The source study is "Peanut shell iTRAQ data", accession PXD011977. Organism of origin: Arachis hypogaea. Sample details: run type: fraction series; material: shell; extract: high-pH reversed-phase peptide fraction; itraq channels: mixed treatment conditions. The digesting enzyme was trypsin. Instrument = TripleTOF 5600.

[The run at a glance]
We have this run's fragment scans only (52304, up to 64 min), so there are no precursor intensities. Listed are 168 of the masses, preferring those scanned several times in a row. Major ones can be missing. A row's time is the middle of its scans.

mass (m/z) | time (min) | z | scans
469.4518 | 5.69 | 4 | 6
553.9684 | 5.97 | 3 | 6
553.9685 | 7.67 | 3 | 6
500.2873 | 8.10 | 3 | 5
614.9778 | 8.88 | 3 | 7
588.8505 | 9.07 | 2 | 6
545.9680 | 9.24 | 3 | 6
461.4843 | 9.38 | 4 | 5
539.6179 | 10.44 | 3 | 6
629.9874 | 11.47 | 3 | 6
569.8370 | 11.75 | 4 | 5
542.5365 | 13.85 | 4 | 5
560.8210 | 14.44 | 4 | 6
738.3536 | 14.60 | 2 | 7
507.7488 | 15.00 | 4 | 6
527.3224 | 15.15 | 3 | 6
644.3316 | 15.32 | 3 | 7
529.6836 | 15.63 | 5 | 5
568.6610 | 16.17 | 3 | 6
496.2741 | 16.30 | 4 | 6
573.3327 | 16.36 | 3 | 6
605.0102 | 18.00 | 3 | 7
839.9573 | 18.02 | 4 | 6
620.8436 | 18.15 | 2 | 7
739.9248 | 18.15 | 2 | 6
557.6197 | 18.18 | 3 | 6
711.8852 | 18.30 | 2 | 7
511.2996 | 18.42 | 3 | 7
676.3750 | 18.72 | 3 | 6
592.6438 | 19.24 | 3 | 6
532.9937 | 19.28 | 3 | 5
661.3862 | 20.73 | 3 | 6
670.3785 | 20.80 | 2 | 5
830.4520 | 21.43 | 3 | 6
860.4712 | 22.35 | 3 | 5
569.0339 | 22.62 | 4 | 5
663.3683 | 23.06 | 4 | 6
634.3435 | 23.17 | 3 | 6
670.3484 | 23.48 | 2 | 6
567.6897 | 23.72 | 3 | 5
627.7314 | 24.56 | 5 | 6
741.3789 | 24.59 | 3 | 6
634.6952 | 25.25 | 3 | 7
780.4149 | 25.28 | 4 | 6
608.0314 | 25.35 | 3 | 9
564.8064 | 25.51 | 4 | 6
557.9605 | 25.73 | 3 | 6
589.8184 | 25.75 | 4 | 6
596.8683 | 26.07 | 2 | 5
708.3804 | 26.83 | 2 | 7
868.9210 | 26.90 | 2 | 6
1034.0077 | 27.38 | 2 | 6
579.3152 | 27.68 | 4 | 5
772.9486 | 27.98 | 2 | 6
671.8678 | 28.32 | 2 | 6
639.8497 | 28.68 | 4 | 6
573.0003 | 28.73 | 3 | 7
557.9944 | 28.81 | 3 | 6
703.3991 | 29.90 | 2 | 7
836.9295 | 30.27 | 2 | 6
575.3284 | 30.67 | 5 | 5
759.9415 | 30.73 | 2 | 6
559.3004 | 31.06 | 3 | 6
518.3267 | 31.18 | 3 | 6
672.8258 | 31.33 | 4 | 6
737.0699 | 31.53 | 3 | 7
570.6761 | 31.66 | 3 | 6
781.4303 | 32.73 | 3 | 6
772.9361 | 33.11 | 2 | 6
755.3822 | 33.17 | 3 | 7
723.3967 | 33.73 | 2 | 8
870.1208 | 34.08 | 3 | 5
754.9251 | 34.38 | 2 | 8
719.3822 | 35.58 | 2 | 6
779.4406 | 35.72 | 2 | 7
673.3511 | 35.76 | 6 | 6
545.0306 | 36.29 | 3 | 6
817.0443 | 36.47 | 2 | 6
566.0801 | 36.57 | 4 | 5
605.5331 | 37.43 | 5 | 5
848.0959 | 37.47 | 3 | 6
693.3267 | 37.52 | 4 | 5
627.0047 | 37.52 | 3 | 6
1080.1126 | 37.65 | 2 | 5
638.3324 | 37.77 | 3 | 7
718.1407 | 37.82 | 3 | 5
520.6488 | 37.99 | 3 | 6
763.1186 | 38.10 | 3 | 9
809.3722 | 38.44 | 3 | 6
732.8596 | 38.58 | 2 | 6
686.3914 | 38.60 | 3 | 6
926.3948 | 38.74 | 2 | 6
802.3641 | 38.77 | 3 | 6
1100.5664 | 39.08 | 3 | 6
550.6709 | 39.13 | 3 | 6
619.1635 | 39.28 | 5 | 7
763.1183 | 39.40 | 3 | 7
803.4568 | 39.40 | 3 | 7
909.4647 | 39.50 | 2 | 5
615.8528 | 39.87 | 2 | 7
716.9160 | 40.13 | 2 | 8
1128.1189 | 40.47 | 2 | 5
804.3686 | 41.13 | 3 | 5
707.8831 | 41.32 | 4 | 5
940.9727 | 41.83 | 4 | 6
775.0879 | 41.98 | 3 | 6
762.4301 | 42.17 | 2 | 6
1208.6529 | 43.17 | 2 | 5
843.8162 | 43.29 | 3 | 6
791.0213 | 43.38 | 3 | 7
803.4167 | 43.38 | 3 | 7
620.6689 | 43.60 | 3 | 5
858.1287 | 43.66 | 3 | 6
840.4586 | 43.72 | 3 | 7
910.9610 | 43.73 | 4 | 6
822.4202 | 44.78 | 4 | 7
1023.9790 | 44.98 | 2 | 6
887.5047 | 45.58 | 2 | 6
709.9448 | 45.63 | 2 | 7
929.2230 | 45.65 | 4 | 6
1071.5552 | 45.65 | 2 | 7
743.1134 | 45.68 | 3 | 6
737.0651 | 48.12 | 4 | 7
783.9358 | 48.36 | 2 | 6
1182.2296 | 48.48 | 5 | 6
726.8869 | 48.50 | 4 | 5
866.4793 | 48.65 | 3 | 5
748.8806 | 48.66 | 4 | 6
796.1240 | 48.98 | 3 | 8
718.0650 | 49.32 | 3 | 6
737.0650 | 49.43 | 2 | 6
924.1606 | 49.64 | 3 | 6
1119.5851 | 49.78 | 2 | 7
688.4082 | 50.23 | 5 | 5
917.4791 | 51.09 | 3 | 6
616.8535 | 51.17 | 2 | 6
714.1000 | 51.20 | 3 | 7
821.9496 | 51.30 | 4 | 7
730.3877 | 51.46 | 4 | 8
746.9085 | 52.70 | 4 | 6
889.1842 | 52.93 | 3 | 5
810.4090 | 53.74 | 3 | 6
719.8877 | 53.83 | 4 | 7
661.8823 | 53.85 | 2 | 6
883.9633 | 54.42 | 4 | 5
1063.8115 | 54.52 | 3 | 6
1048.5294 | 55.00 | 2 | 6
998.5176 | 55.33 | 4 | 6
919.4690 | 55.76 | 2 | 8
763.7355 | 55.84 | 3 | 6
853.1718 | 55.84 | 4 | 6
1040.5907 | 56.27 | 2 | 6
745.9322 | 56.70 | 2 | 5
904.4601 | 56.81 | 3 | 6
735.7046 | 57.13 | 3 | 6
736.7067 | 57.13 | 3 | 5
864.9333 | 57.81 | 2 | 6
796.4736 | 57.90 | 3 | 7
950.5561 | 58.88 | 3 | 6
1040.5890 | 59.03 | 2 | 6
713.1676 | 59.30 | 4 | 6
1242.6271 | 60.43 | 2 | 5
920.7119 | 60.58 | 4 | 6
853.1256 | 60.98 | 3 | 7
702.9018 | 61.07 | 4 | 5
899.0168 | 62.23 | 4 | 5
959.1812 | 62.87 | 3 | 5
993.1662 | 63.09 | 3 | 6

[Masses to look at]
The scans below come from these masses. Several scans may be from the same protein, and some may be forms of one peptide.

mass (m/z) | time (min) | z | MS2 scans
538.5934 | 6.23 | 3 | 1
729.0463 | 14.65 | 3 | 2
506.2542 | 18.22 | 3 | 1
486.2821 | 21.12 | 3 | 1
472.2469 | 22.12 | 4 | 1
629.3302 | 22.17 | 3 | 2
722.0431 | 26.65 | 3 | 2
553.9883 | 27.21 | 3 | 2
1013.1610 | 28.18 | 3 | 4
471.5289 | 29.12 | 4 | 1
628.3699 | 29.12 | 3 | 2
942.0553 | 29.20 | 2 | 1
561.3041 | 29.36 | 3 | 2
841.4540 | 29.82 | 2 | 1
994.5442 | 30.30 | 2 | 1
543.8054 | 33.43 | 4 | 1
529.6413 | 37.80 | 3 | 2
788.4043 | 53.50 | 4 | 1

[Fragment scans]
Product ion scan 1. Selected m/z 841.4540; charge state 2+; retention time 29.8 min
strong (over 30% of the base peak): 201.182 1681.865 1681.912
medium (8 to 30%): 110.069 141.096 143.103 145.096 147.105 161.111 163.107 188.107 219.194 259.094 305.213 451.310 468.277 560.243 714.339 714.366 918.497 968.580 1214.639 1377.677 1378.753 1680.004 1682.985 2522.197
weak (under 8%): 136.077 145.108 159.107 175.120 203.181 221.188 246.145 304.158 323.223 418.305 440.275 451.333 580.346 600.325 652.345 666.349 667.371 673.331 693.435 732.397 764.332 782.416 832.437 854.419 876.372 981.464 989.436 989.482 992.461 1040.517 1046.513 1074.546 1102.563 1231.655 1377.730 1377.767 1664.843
Likeliest peptide: (itraq8)-YMDQFLEK(itraq8)
Match probability: 90%
Identified fragments:
  1681.912 parent
  451.310 y1
  968.580 y5
  714.339 b3
  1214.639 y7
  468.277 b1
  305.213 whole tag
  440.275 a1
  832.437 parent-H2O²⁺
  136.077 imm Y
  989.482 b5
  693.435 y3
  1102.563 b6

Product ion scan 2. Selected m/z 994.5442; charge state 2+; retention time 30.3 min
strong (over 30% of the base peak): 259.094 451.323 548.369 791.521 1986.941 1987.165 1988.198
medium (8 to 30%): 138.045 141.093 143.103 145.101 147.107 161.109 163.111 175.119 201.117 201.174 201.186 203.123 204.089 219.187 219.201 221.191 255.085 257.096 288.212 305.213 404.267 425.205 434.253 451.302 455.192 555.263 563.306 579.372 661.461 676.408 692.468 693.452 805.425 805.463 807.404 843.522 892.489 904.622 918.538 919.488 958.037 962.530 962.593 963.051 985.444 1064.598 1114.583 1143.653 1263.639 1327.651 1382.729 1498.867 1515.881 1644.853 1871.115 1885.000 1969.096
Likeliest peptide: (itraq8)-GSNIELFM(ox)DIPK(itraq8)
Match probability: 90%
Identified fragments:
  451.323 y1
  548.369 y2
  305.213 whole tag
  661.461 y3
  1327.651 b9
  805.425 b5
  563.306 b3

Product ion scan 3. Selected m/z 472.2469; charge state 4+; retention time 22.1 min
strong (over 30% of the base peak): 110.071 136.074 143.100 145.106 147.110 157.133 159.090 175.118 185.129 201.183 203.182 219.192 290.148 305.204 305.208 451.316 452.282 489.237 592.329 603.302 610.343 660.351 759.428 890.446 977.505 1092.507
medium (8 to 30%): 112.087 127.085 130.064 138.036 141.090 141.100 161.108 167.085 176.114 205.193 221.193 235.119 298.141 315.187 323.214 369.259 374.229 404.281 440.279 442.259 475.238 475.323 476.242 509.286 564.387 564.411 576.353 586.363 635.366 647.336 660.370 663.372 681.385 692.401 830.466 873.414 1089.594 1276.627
Likeliest peptide: (itraq8)-FGTALDSPEAFRDR
Match probability: 99%
Identified fragments:
  175.118 y1
  489.237 y8²⁺
  452.282 b1
  1092.507 y9
  592.329 b3-H2O
  290.148 y2
  603.302 y10²⁺
  890.446 y7
  610.343 b3
  663.372 b4-H2O
  873.414 y7-NH3
  112.087 imm R-NH3
  1276.627 y11
  681.385 b4
  298.141 internal PEA
  647.336 y5-NH3

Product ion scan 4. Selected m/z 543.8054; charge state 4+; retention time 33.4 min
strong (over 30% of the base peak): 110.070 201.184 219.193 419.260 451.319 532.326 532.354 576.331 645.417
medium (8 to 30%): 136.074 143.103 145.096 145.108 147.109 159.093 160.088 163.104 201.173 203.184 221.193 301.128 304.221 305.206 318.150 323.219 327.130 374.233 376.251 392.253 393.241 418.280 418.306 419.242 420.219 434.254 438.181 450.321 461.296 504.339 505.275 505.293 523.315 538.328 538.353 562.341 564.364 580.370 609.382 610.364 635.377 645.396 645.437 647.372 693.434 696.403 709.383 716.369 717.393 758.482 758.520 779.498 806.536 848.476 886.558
Likeliest peptide: no reliable match

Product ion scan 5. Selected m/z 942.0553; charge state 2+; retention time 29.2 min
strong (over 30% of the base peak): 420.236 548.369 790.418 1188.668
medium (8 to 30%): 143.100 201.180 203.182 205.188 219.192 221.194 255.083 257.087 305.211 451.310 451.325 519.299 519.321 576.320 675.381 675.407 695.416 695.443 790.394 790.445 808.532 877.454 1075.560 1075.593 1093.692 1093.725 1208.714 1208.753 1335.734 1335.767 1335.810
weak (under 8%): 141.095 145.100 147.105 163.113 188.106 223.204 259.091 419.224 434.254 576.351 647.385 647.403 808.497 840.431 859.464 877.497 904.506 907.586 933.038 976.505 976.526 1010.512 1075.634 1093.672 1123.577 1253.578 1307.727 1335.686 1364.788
Likeliest peptide: (itraq8)-DVGVN(deam)SVVLFPK(itraq8)
Match probability: 99%
Identified fragments:
  548.369 y2
  420.236 b1
  790.418 b5
  1188.668 b9
  1335.734 b10
  675.407 b4
  1093.692 y7
  695.443 y3
  519.299 b2
  576.320 b3
  1075.593 b8
  877.454 b6
  305.211 whole tag
  451.325 y1
  1208.714 y8
  808.532 y4
  907.586 y5
  647.403 a4
  976.526 b7
  933.038 parent-H2O²⁺
  1364.788 y10

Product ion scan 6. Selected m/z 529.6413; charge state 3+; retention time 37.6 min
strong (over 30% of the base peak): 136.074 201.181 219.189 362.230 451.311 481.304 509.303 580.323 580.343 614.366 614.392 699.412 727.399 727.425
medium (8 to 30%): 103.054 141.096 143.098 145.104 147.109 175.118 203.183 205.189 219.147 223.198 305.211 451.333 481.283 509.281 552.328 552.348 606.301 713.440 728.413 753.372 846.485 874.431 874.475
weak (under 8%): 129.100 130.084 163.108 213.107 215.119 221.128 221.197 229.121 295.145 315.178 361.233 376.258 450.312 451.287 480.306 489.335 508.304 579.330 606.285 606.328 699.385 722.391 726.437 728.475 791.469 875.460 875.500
Likeliest peptide: (itraq8)-GFAFFVYK(itraq8)
Match probability: 99%
Identified fragments:
  580.343 b3
  509.303 b2
  362.230 b1
  136.074 imm Y
  451.311 y1
  727.399 b4
  481.304 a2
  699.412 a4
  614.392 y2
  874.475 b5
  552.348 a3
  713.440 y3
  305.211 whole tag

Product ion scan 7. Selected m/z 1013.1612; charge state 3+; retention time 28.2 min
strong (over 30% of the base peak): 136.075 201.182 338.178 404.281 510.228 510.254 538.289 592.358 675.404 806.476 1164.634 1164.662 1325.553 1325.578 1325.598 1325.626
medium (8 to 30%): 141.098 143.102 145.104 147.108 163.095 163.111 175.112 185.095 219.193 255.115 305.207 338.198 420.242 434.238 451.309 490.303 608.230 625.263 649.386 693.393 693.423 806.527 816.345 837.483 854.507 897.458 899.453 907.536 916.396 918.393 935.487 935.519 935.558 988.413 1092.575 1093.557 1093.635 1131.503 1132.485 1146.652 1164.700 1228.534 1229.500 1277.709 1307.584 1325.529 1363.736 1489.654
Likeliest peptide: (itraq8)-VSTTIETGALGQSYPPSQGSFN(deam)GDYR
Match probability: 90%
Identified fragments:
  338.178 y2
  1325.578 y12
  510.228 y4
  675.404 b4-H2O
  404.281 b1
  136.075 imm Y
  806.476 b5
  1164.634 b9
  592.358 b3
  935.519 b6
  1277.709 b10
  1307.584 y12-H2O
  1228.534 y11
  916.396 y8
  693.393 b4
  625.263 y5
  1146.652 b9-H2O
  907.536 a6
  608.230 y5-NH3

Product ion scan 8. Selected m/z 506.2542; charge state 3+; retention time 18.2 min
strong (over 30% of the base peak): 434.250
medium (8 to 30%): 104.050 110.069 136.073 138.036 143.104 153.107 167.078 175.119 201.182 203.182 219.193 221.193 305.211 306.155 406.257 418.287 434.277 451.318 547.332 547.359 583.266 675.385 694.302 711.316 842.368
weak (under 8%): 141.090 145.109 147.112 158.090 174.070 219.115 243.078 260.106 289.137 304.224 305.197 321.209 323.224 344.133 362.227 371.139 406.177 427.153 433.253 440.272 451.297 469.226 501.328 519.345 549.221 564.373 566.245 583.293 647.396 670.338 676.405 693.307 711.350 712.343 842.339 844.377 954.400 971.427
Likeliest peptide: (itraq8)-EIQMQNYMR
Match probability: 99%
Identified fragments:
  434.250 b1
  136.073 imm Y
  175.119 y1
  842.368 y6
  547.332 b2
  406.257 a1
  583.266 y4
  694.302 y5-NH3
  711.316 y5
  675.385 b3
  306.155 y2
  104.050 imm M
  305.211 whole tag
  519.345 a2
  566.245 y4-NH3
  260.106 internal QM
  469.226 y3
  158.090 y1-NH3
  289.137 y2-NH3
  647.396 a3

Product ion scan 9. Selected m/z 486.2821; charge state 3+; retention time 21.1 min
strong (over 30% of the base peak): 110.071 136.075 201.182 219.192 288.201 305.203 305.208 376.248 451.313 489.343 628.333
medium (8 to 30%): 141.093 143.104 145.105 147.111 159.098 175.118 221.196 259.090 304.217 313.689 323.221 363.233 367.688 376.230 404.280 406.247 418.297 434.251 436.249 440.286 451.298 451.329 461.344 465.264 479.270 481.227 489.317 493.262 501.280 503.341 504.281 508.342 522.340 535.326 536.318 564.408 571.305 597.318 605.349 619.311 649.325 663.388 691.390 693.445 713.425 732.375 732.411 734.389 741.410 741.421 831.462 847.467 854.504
Likeliest peptide: (itraq8)-ALHVLDTDLR
Match probability: 99%
Identified fragments:
  110.071 imm H
  376.248 b1
  288.201 y2
  489.343 b2
  504.281 y4
  732.375 y6
  175.118 y1
  619.311 y5
  831.462 y7
  461.344 a2
  363.233 b4²⁺

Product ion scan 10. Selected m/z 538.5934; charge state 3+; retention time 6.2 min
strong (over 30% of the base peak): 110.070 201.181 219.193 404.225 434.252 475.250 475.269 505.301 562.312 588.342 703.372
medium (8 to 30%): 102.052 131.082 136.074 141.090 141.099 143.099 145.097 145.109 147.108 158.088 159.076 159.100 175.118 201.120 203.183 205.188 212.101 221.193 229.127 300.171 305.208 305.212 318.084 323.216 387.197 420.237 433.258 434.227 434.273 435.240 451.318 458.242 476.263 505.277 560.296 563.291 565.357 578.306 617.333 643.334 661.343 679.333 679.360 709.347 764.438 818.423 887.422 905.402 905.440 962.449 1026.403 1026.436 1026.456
Likeliest peptide: (itraq8)-EAGM(ox)SDDIASAAR
Match probability: 99%
Identified fragments:
  562.312 b3
  434.252 b1
  475.269 y5
  404.225 y4
  588.342 y6
  703.372 y7
  229.127 y2-NH3
  905.440 y9
  175.118 y1
  709.347 b4
  305.212 whole tag
  159.076 internal AS
  458.242 y5-NH3
  300.171 y3-NH3
  1026.436 b7
  131.082 internal AS-CO
  159.100 y3²⁺
  887.422 y9-H2O
  387.197 y4-NH3

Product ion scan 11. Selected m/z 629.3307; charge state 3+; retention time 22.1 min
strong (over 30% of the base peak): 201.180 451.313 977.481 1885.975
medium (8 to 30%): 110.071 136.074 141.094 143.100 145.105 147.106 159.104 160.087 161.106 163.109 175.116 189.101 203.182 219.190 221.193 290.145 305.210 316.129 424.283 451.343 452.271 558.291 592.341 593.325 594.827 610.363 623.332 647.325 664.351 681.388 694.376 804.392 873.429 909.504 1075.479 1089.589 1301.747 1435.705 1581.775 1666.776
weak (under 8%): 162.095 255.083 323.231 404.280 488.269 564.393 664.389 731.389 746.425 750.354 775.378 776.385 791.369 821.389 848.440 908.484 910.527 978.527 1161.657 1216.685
The same neutral mass as scan 3, in a different charge state and at about the same time. Shared peaks include scan 3's b4, y1 and y2.
Likeliest peptide: (itraq8)-FGTALDSPEAFRDR
Match probability: 90%
Identified fragments:
  1885.975 parent
  977.481 y8
  175.116 y1
  647.325 y5-NH3
  681.388 b4
  664.351 y5
  592.341 b3-H2O
  623.332 parent-H2O³⁺
  909.504 b6
  873.429 y7-NH3
  290.145 y2
  424.283 a1
  593.325 y4
  1075.479 y9-NH3
  776.385 y6-H2O iso1
  775.378 y6-H2O
  978.527 b7-H2O

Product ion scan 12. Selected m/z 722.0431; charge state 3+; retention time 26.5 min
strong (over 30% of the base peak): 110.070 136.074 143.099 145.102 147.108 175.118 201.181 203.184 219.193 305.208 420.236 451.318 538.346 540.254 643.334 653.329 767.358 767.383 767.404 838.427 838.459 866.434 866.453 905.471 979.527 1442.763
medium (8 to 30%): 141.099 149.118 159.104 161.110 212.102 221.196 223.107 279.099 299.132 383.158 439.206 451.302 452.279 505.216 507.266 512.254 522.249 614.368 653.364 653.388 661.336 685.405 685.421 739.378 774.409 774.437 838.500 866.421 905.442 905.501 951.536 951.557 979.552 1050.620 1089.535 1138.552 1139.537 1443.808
Likeliest peptide: (itraq8)-N(deam)GPSLMPGGSFEAYK(itraq8)
Match probability: 70%
Close rivals: other [30%]
Identified fragments:
  420.236 b1
  451.318 y1
  136.074 imm Y
  905.471 b6
  643.334 b4-H2O
  774.437 b5
  661.336 b4
  685.421 y3

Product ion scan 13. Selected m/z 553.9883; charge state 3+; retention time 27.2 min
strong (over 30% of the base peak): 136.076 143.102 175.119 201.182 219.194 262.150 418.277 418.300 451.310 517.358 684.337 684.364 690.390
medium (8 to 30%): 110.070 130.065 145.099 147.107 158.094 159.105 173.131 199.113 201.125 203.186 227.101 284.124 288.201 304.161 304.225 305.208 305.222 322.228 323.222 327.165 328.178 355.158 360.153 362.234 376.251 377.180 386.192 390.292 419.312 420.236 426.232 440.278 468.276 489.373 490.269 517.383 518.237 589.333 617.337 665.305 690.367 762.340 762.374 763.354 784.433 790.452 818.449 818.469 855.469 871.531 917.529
Likeliest peptide: (itraq8)-LVPEGAVTVIDSR
Match probability: 99%
Identified fragments:
  262.150 y2
  418.300 b1
  517.358 b2
  175.119 y1
  284.124 internal PEG
  690.367 y6
  490.269 y4
  589.333 y5
  871.531 b6
  158.094 y1-NH3
  489.373 a2
  360.153 y3-NH3
  377.180 y3

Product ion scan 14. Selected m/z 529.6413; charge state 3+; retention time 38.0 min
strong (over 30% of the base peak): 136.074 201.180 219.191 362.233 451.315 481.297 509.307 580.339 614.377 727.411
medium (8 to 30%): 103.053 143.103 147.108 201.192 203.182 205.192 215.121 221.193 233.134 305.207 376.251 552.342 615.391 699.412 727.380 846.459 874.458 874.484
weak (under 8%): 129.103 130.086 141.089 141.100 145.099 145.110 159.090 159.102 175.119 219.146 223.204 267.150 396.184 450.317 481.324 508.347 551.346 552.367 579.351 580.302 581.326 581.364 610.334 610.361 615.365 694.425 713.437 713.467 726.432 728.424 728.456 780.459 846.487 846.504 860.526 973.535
Same precursor as scan 6 and at about the same time. Recurring here: scan 6's b1, b2, b3, b4, b5, y1, y2 and y3.
Likeliest peptide: (itraq8)-GFAFFVYK(itraq8)
Match probability: 99%
Identified fragments:
  580.339 b3
  509.307 b2
  451.315 y1
  614.377 y2
  727.411 b4
  362.233 b1
  136.074 imm Y
  552.342 a3
  699.412 a4
  874.484 b5
  713.437 y3
  973.535 b6
  860.526 y4

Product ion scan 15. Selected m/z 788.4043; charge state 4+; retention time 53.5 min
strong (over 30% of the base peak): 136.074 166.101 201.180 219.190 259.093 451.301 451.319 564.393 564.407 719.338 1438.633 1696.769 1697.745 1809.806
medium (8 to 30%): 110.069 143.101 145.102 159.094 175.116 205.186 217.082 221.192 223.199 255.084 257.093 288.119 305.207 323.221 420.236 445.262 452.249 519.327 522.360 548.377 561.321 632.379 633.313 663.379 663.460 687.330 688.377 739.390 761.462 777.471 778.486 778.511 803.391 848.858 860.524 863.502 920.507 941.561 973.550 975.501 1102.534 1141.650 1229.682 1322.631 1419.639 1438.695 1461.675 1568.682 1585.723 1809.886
Likeliest peptide: (itraq8)-M(ox)VHN(deam)GIEYGDMQLISEAYDVLK(itraq8)
Match probability: 95%
Identified fragments:
  451.319 y1
  719.338 b10²⁺
  136.074 imm Y
  1696.769 b12
  564.407 y2
  1102.534 b7
  688.377 b3
  1568.682 b11
  663.460 y3
  1322.631 b9
  110.069 imm H
  452.249 b1
  941.561 y5
  803.391 b4
  1419.639 b10-H2O
  288.119 internal SEA
  761.462 y4-NH3
  778.486 y4
  633.313 b8²⁺
  1141.650 y7

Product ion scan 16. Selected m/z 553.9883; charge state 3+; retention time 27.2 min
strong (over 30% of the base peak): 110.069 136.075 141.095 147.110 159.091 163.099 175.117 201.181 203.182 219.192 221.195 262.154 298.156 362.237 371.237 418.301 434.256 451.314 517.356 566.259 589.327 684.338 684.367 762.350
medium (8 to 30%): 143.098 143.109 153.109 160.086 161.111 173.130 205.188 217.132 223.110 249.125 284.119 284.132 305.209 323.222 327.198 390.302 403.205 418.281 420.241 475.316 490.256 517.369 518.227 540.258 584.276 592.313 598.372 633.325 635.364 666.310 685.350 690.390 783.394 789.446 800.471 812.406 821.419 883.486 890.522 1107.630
The same precursor as scan 13 and at about the same time. Recurring here: scan 13's b1, b2, y1, y2, y4 and y5.
Likeliest peptide: (itraq8)-LVPEGAVTVIDSR
Match probability: 99%
Identified fragments:
  418.301 b1
  262.154 y2
  175.117 y1
  589.327 y5
  517.369 b2
  789.446 y7
  690.390 y6
  800.471 b5
  390.302 a1
  490.256 y4

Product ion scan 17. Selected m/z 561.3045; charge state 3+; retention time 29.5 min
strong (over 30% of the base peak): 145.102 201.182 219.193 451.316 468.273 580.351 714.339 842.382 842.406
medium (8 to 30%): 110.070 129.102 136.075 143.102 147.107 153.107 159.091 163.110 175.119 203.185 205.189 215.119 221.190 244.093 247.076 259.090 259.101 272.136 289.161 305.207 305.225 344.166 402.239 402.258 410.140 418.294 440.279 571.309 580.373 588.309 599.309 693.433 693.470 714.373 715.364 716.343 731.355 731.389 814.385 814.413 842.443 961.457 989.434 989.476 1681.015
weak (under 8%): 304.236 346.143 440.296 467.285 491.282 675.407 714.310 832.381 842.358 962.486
The same neutral mass as scan 1, in a different charge state and at about the same time. The peaks in common include that scan's b1, b3, b5, y1 and y3.
Likeliest peptide: (itraq8)-YMDQFLEK(itraq8)
Match probability: 99%
Identified fragments:
  468.273 b1
  451.316 y1
  714.339 b3
  842.406 b4
  580.351 y2
  599.309 b2
  440.279 a1
  693.433 y3
  989.476 b5
  136.075 imm Y
  571.309 a2

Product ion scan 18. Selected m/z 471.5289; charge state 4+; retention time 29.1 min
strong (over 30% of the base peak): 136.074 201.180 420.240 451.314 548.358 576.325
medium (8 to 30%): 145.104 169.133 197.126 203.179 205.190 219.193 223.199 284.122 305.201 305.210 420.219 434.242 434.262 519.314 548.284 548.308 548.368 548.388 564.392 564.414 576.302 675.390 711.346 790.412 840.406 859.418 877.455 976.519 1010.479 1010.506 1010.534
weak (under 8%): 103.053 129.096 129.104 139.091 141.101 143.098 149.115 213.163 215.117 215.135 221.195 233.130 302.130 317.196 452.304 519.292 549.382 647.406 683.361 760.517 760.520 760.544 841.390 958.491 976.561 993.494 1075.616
Same neutral mass as scan 5, in a different charge state and at about the same time. Shared peaks include that scan's b1, b3, b4, b5, b6, b7, y1 and y2.
Likeliest peptide: (itraq8)-DVGVN(deam)SVVLFPK(itraq8)
Match probability: 98%
Identified fragments:
  451.314 y1
  576.325 b3
  420.240 b1
  284.122 internal VN(deam)S-H2O
  548.368 y2
  877.455 b6
  976.519 b7
  305.210 whole tag
  675.390 b4
  519.314 b2
  790.412 b5
  302.130 internal VN(deam)S
  958.491 b7-H2O

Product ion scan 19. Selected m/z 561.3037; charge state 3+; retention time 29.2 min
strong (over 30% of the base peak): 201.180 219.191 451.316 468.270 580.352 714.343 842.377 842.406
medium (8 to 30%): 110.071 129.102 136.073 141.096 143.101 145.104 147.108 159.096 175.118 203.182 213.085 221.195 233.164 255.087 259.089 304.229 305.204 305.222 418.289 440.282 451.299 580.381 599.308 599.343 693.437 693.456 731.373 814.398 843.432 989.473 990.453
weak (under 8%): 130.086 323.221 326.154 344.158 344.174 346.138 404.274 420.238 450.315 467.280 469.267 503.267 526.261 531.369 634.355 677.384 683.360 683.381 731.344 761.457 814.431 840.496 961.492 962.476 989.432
The same precursor as scan 17 and at about the same time. The peaks in common include that scan's b1, b2, b3, b4, b5, y1, y2 and y3.
Likeliest peptide: (itraq8)-YMDQFLEK(itraq8)
Match probability: 99%
Identified fragments:
  468.270 b1
  714.343 b3
  580.352 y2
  451.316 y1
  842.406 b4
  599.308 b2
  440.282 a1
  814.398 a4
  136.073 imm Y
  989.473 b5
  693.437 y3
  840.496 y4

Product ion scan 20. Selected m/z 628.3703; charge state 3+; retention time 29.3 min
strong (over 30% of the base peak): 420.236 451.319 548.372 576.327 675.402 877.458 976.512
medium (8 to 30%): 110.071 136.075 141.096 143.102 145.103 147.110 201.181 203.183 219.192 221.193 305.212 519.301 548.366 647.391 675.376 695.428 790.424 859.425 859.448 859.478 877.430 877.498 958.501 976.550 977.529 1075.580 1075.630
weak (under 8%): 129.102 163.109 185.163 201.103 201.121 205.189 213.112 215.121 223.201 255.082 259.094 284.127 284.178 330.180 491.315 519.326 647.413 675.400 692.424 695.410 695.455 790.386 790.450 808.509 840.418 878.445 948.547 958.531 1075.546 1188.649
Same neutral mass as scan 18, at another charge and at about the same time. Shared peaks include scan 18's b2, b3, b4, b5, b6, b7, y1 and y2.
Likeliest peptide: (itraq8)-DVGVN(deam)SVVLFPK(itraq8)
Match probability: 99%
Identified fragments:
  548.372 y2
  420.236 b1
  576.327 b3
  451.319 y1
  877.458 b6
  976.512 b7
  790.424 b5
  1075.580 b8
  859.448 b6-H2O
  519.301 b2
  695.428 y3
  305.212 whole tag
  958.501 b7-H2O
  808.509 y4
  1188.649 b9
  491.315 a2
  675.400 b4

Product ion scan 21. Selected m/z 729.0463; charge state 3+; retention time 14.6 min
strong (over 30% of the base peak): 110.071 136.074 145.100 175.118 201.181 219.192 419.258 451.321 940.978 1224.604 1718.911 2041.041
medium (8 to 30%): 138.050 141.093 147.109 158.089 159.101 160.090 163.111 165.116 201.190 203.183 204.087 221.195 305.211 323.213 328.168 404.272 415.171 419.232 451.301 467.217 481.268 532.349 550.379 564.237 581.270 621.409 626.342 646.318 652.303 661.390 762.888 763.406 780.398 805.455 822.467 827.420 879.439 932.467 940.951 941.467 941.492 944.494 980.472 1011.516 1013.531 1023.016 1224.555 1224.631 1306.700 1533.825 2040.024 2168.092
Likeliest peptide: (itraq8)-NIEGSRPFTVQANYER
Match probability: 99%
Identified fragments:
  419.258 b1
  175.118 y1
  136.074 imm Y
  1224.604 y10
  1718.911 b13
  305.211 whole tag
  1533.825 b11
  762.888 y13²⁺
  944.494 b6-NH3
  980.472 y8
  532.349 b2
  661.390 b3
  1306.700 b9
  564.237 y4-NH3
  581.270 y4
  652.303 y5
  481.268 b6²⁺
  941.492 b14²⁺
  879.439 y7
  467.217 y3

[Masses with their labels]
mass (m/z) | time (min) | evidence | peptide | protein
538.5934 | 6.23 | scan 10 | (itraq8)-EAGM(ox)SDDIASAAR | 6-phosphogluconate dehydrogenase, decarboxylating (A0A445DIG0)
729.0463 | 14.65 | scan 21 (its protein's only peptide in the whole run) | (itraq8)-NIEGSRPFTVQANYER | Pyruvate kinase (A0A444Z7B2) (rests on one peptide)
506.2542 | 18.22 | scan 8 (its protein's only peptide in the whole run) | (itraq8)-EIQMQNYMR | PDZ domain-containing protein (A0A445DS44) (rests on one peptide)
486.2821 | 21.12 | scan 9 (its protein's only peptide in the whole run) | (itraq8)-ALHVLDTDLR | Uncharacterized protein (A0A444XEC9) (rests on one peptide)
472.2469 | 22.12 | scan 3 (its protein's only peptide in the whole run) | (itraq8)-FGTALDSPEAFRDR | HpcH/HpaI aldolase/citrate lyase domain-containing protein (A0A444YV87) (rests on one peptide)
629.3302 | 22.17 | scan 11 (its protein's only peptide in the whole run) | (itraq8)-FGTALDSPEAFRDR | HpcH/HpaI aldolase/citrate lyase domain-containing protein (A0A444YV87) (rests on one peptide)
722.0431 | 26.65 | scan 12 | (itraq8)-N(deam)GPSLMPGGSFEAYK(itraq8) (uncertain) | a variant or close relative of 6-phosphogluconate dehydrogenase, decarboxylating (A0A445DIG0), if the peptide is right
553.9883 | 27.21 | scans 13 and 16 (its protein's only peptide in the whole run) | (itraq8)-LVPEGAVTVIDSR | Bifunctional dethiobiotin synthetase/7,8-diamino-pelargonic acid aminotransferase (A0A445AV36) (rests on one peptide)
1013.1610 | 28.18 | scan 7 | (itraq8)-VSTTIETGALGQSYPPSQGSFN(deam)GDYR | glucan endo-1,3-beta-D-glucosidase (A0A444YHM1)
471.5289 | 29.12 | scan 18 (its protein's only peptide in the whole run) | (itraq8)-DVGVN(deam)SVVLFPK(itraq8) | Delta-aminolevulinic acid dehydratase (A0A445CA05) (rests on one peptide)
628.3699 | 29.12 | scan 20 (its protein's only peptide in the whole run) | (itraq8)-DVGVN(deam)SVVLFPK(itraq8) | Delta-aminolevulinic acid dehydratase (A0A445CA05) (rests on one peptide)
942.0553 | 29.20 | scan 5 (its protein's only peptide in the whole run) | (itraq8)-DVGVN(deam)SVVLFPK(itraq8) | Delta-aminolevulinic acid dehydratase (A0A445CA05) (rests on one peptide)
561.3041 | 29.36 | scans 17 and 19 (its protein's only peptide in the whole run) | (itraq8)-YMDQFLEK(itraq8) | glutamate--tRNA ligase (A0A445BLF5) (rests on one peptide)
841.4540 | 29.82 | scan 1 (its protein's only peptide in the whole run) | (itraq8)-YMDQFLEK(itraq8) | glutamate--tRNA ligase (A0A445BLF5) (rests on one peptide)
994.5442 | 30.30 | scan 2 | (itraq8)-GSNIELFM(ox)DIPK(itraq8) | glucan endo-1,3-beta-D-glucosidase (A0A444YHM1)
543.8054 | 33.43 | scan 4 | not assigned | -
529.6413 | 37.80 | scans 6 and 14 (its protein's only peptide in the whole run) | (itraq8)-GFAFFVYK(itraq8) | RRM domain-containing protein (A0A444ZWB2) (rests on one peptide)
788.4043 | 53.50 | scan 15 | (itraq8)-M(ox)VHN(deam)GIEYGDMQLISEAYDVLK(itraq8) | 6-phosphogluconate dehydrogenase, decarboxylating (A0A445DIG0)

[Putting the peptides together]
- Scans 2 and 7: 2 peptides of glucan endo-1,3-beta-D-glucosidase (Ahy_B06g080309, A0A444YHM1). These scans cover residues 79-90 and 160-185 of its 350 residues.
- Scans 10 and 15: 2 peptides of 6-phosphogluconate dehydrogenase, decarboxylating (Ahy_A04g020728, A0A445DIG0). These scans cover residues 190-211 and 313-325 of its 497 residues. Scan 12 may belong here too.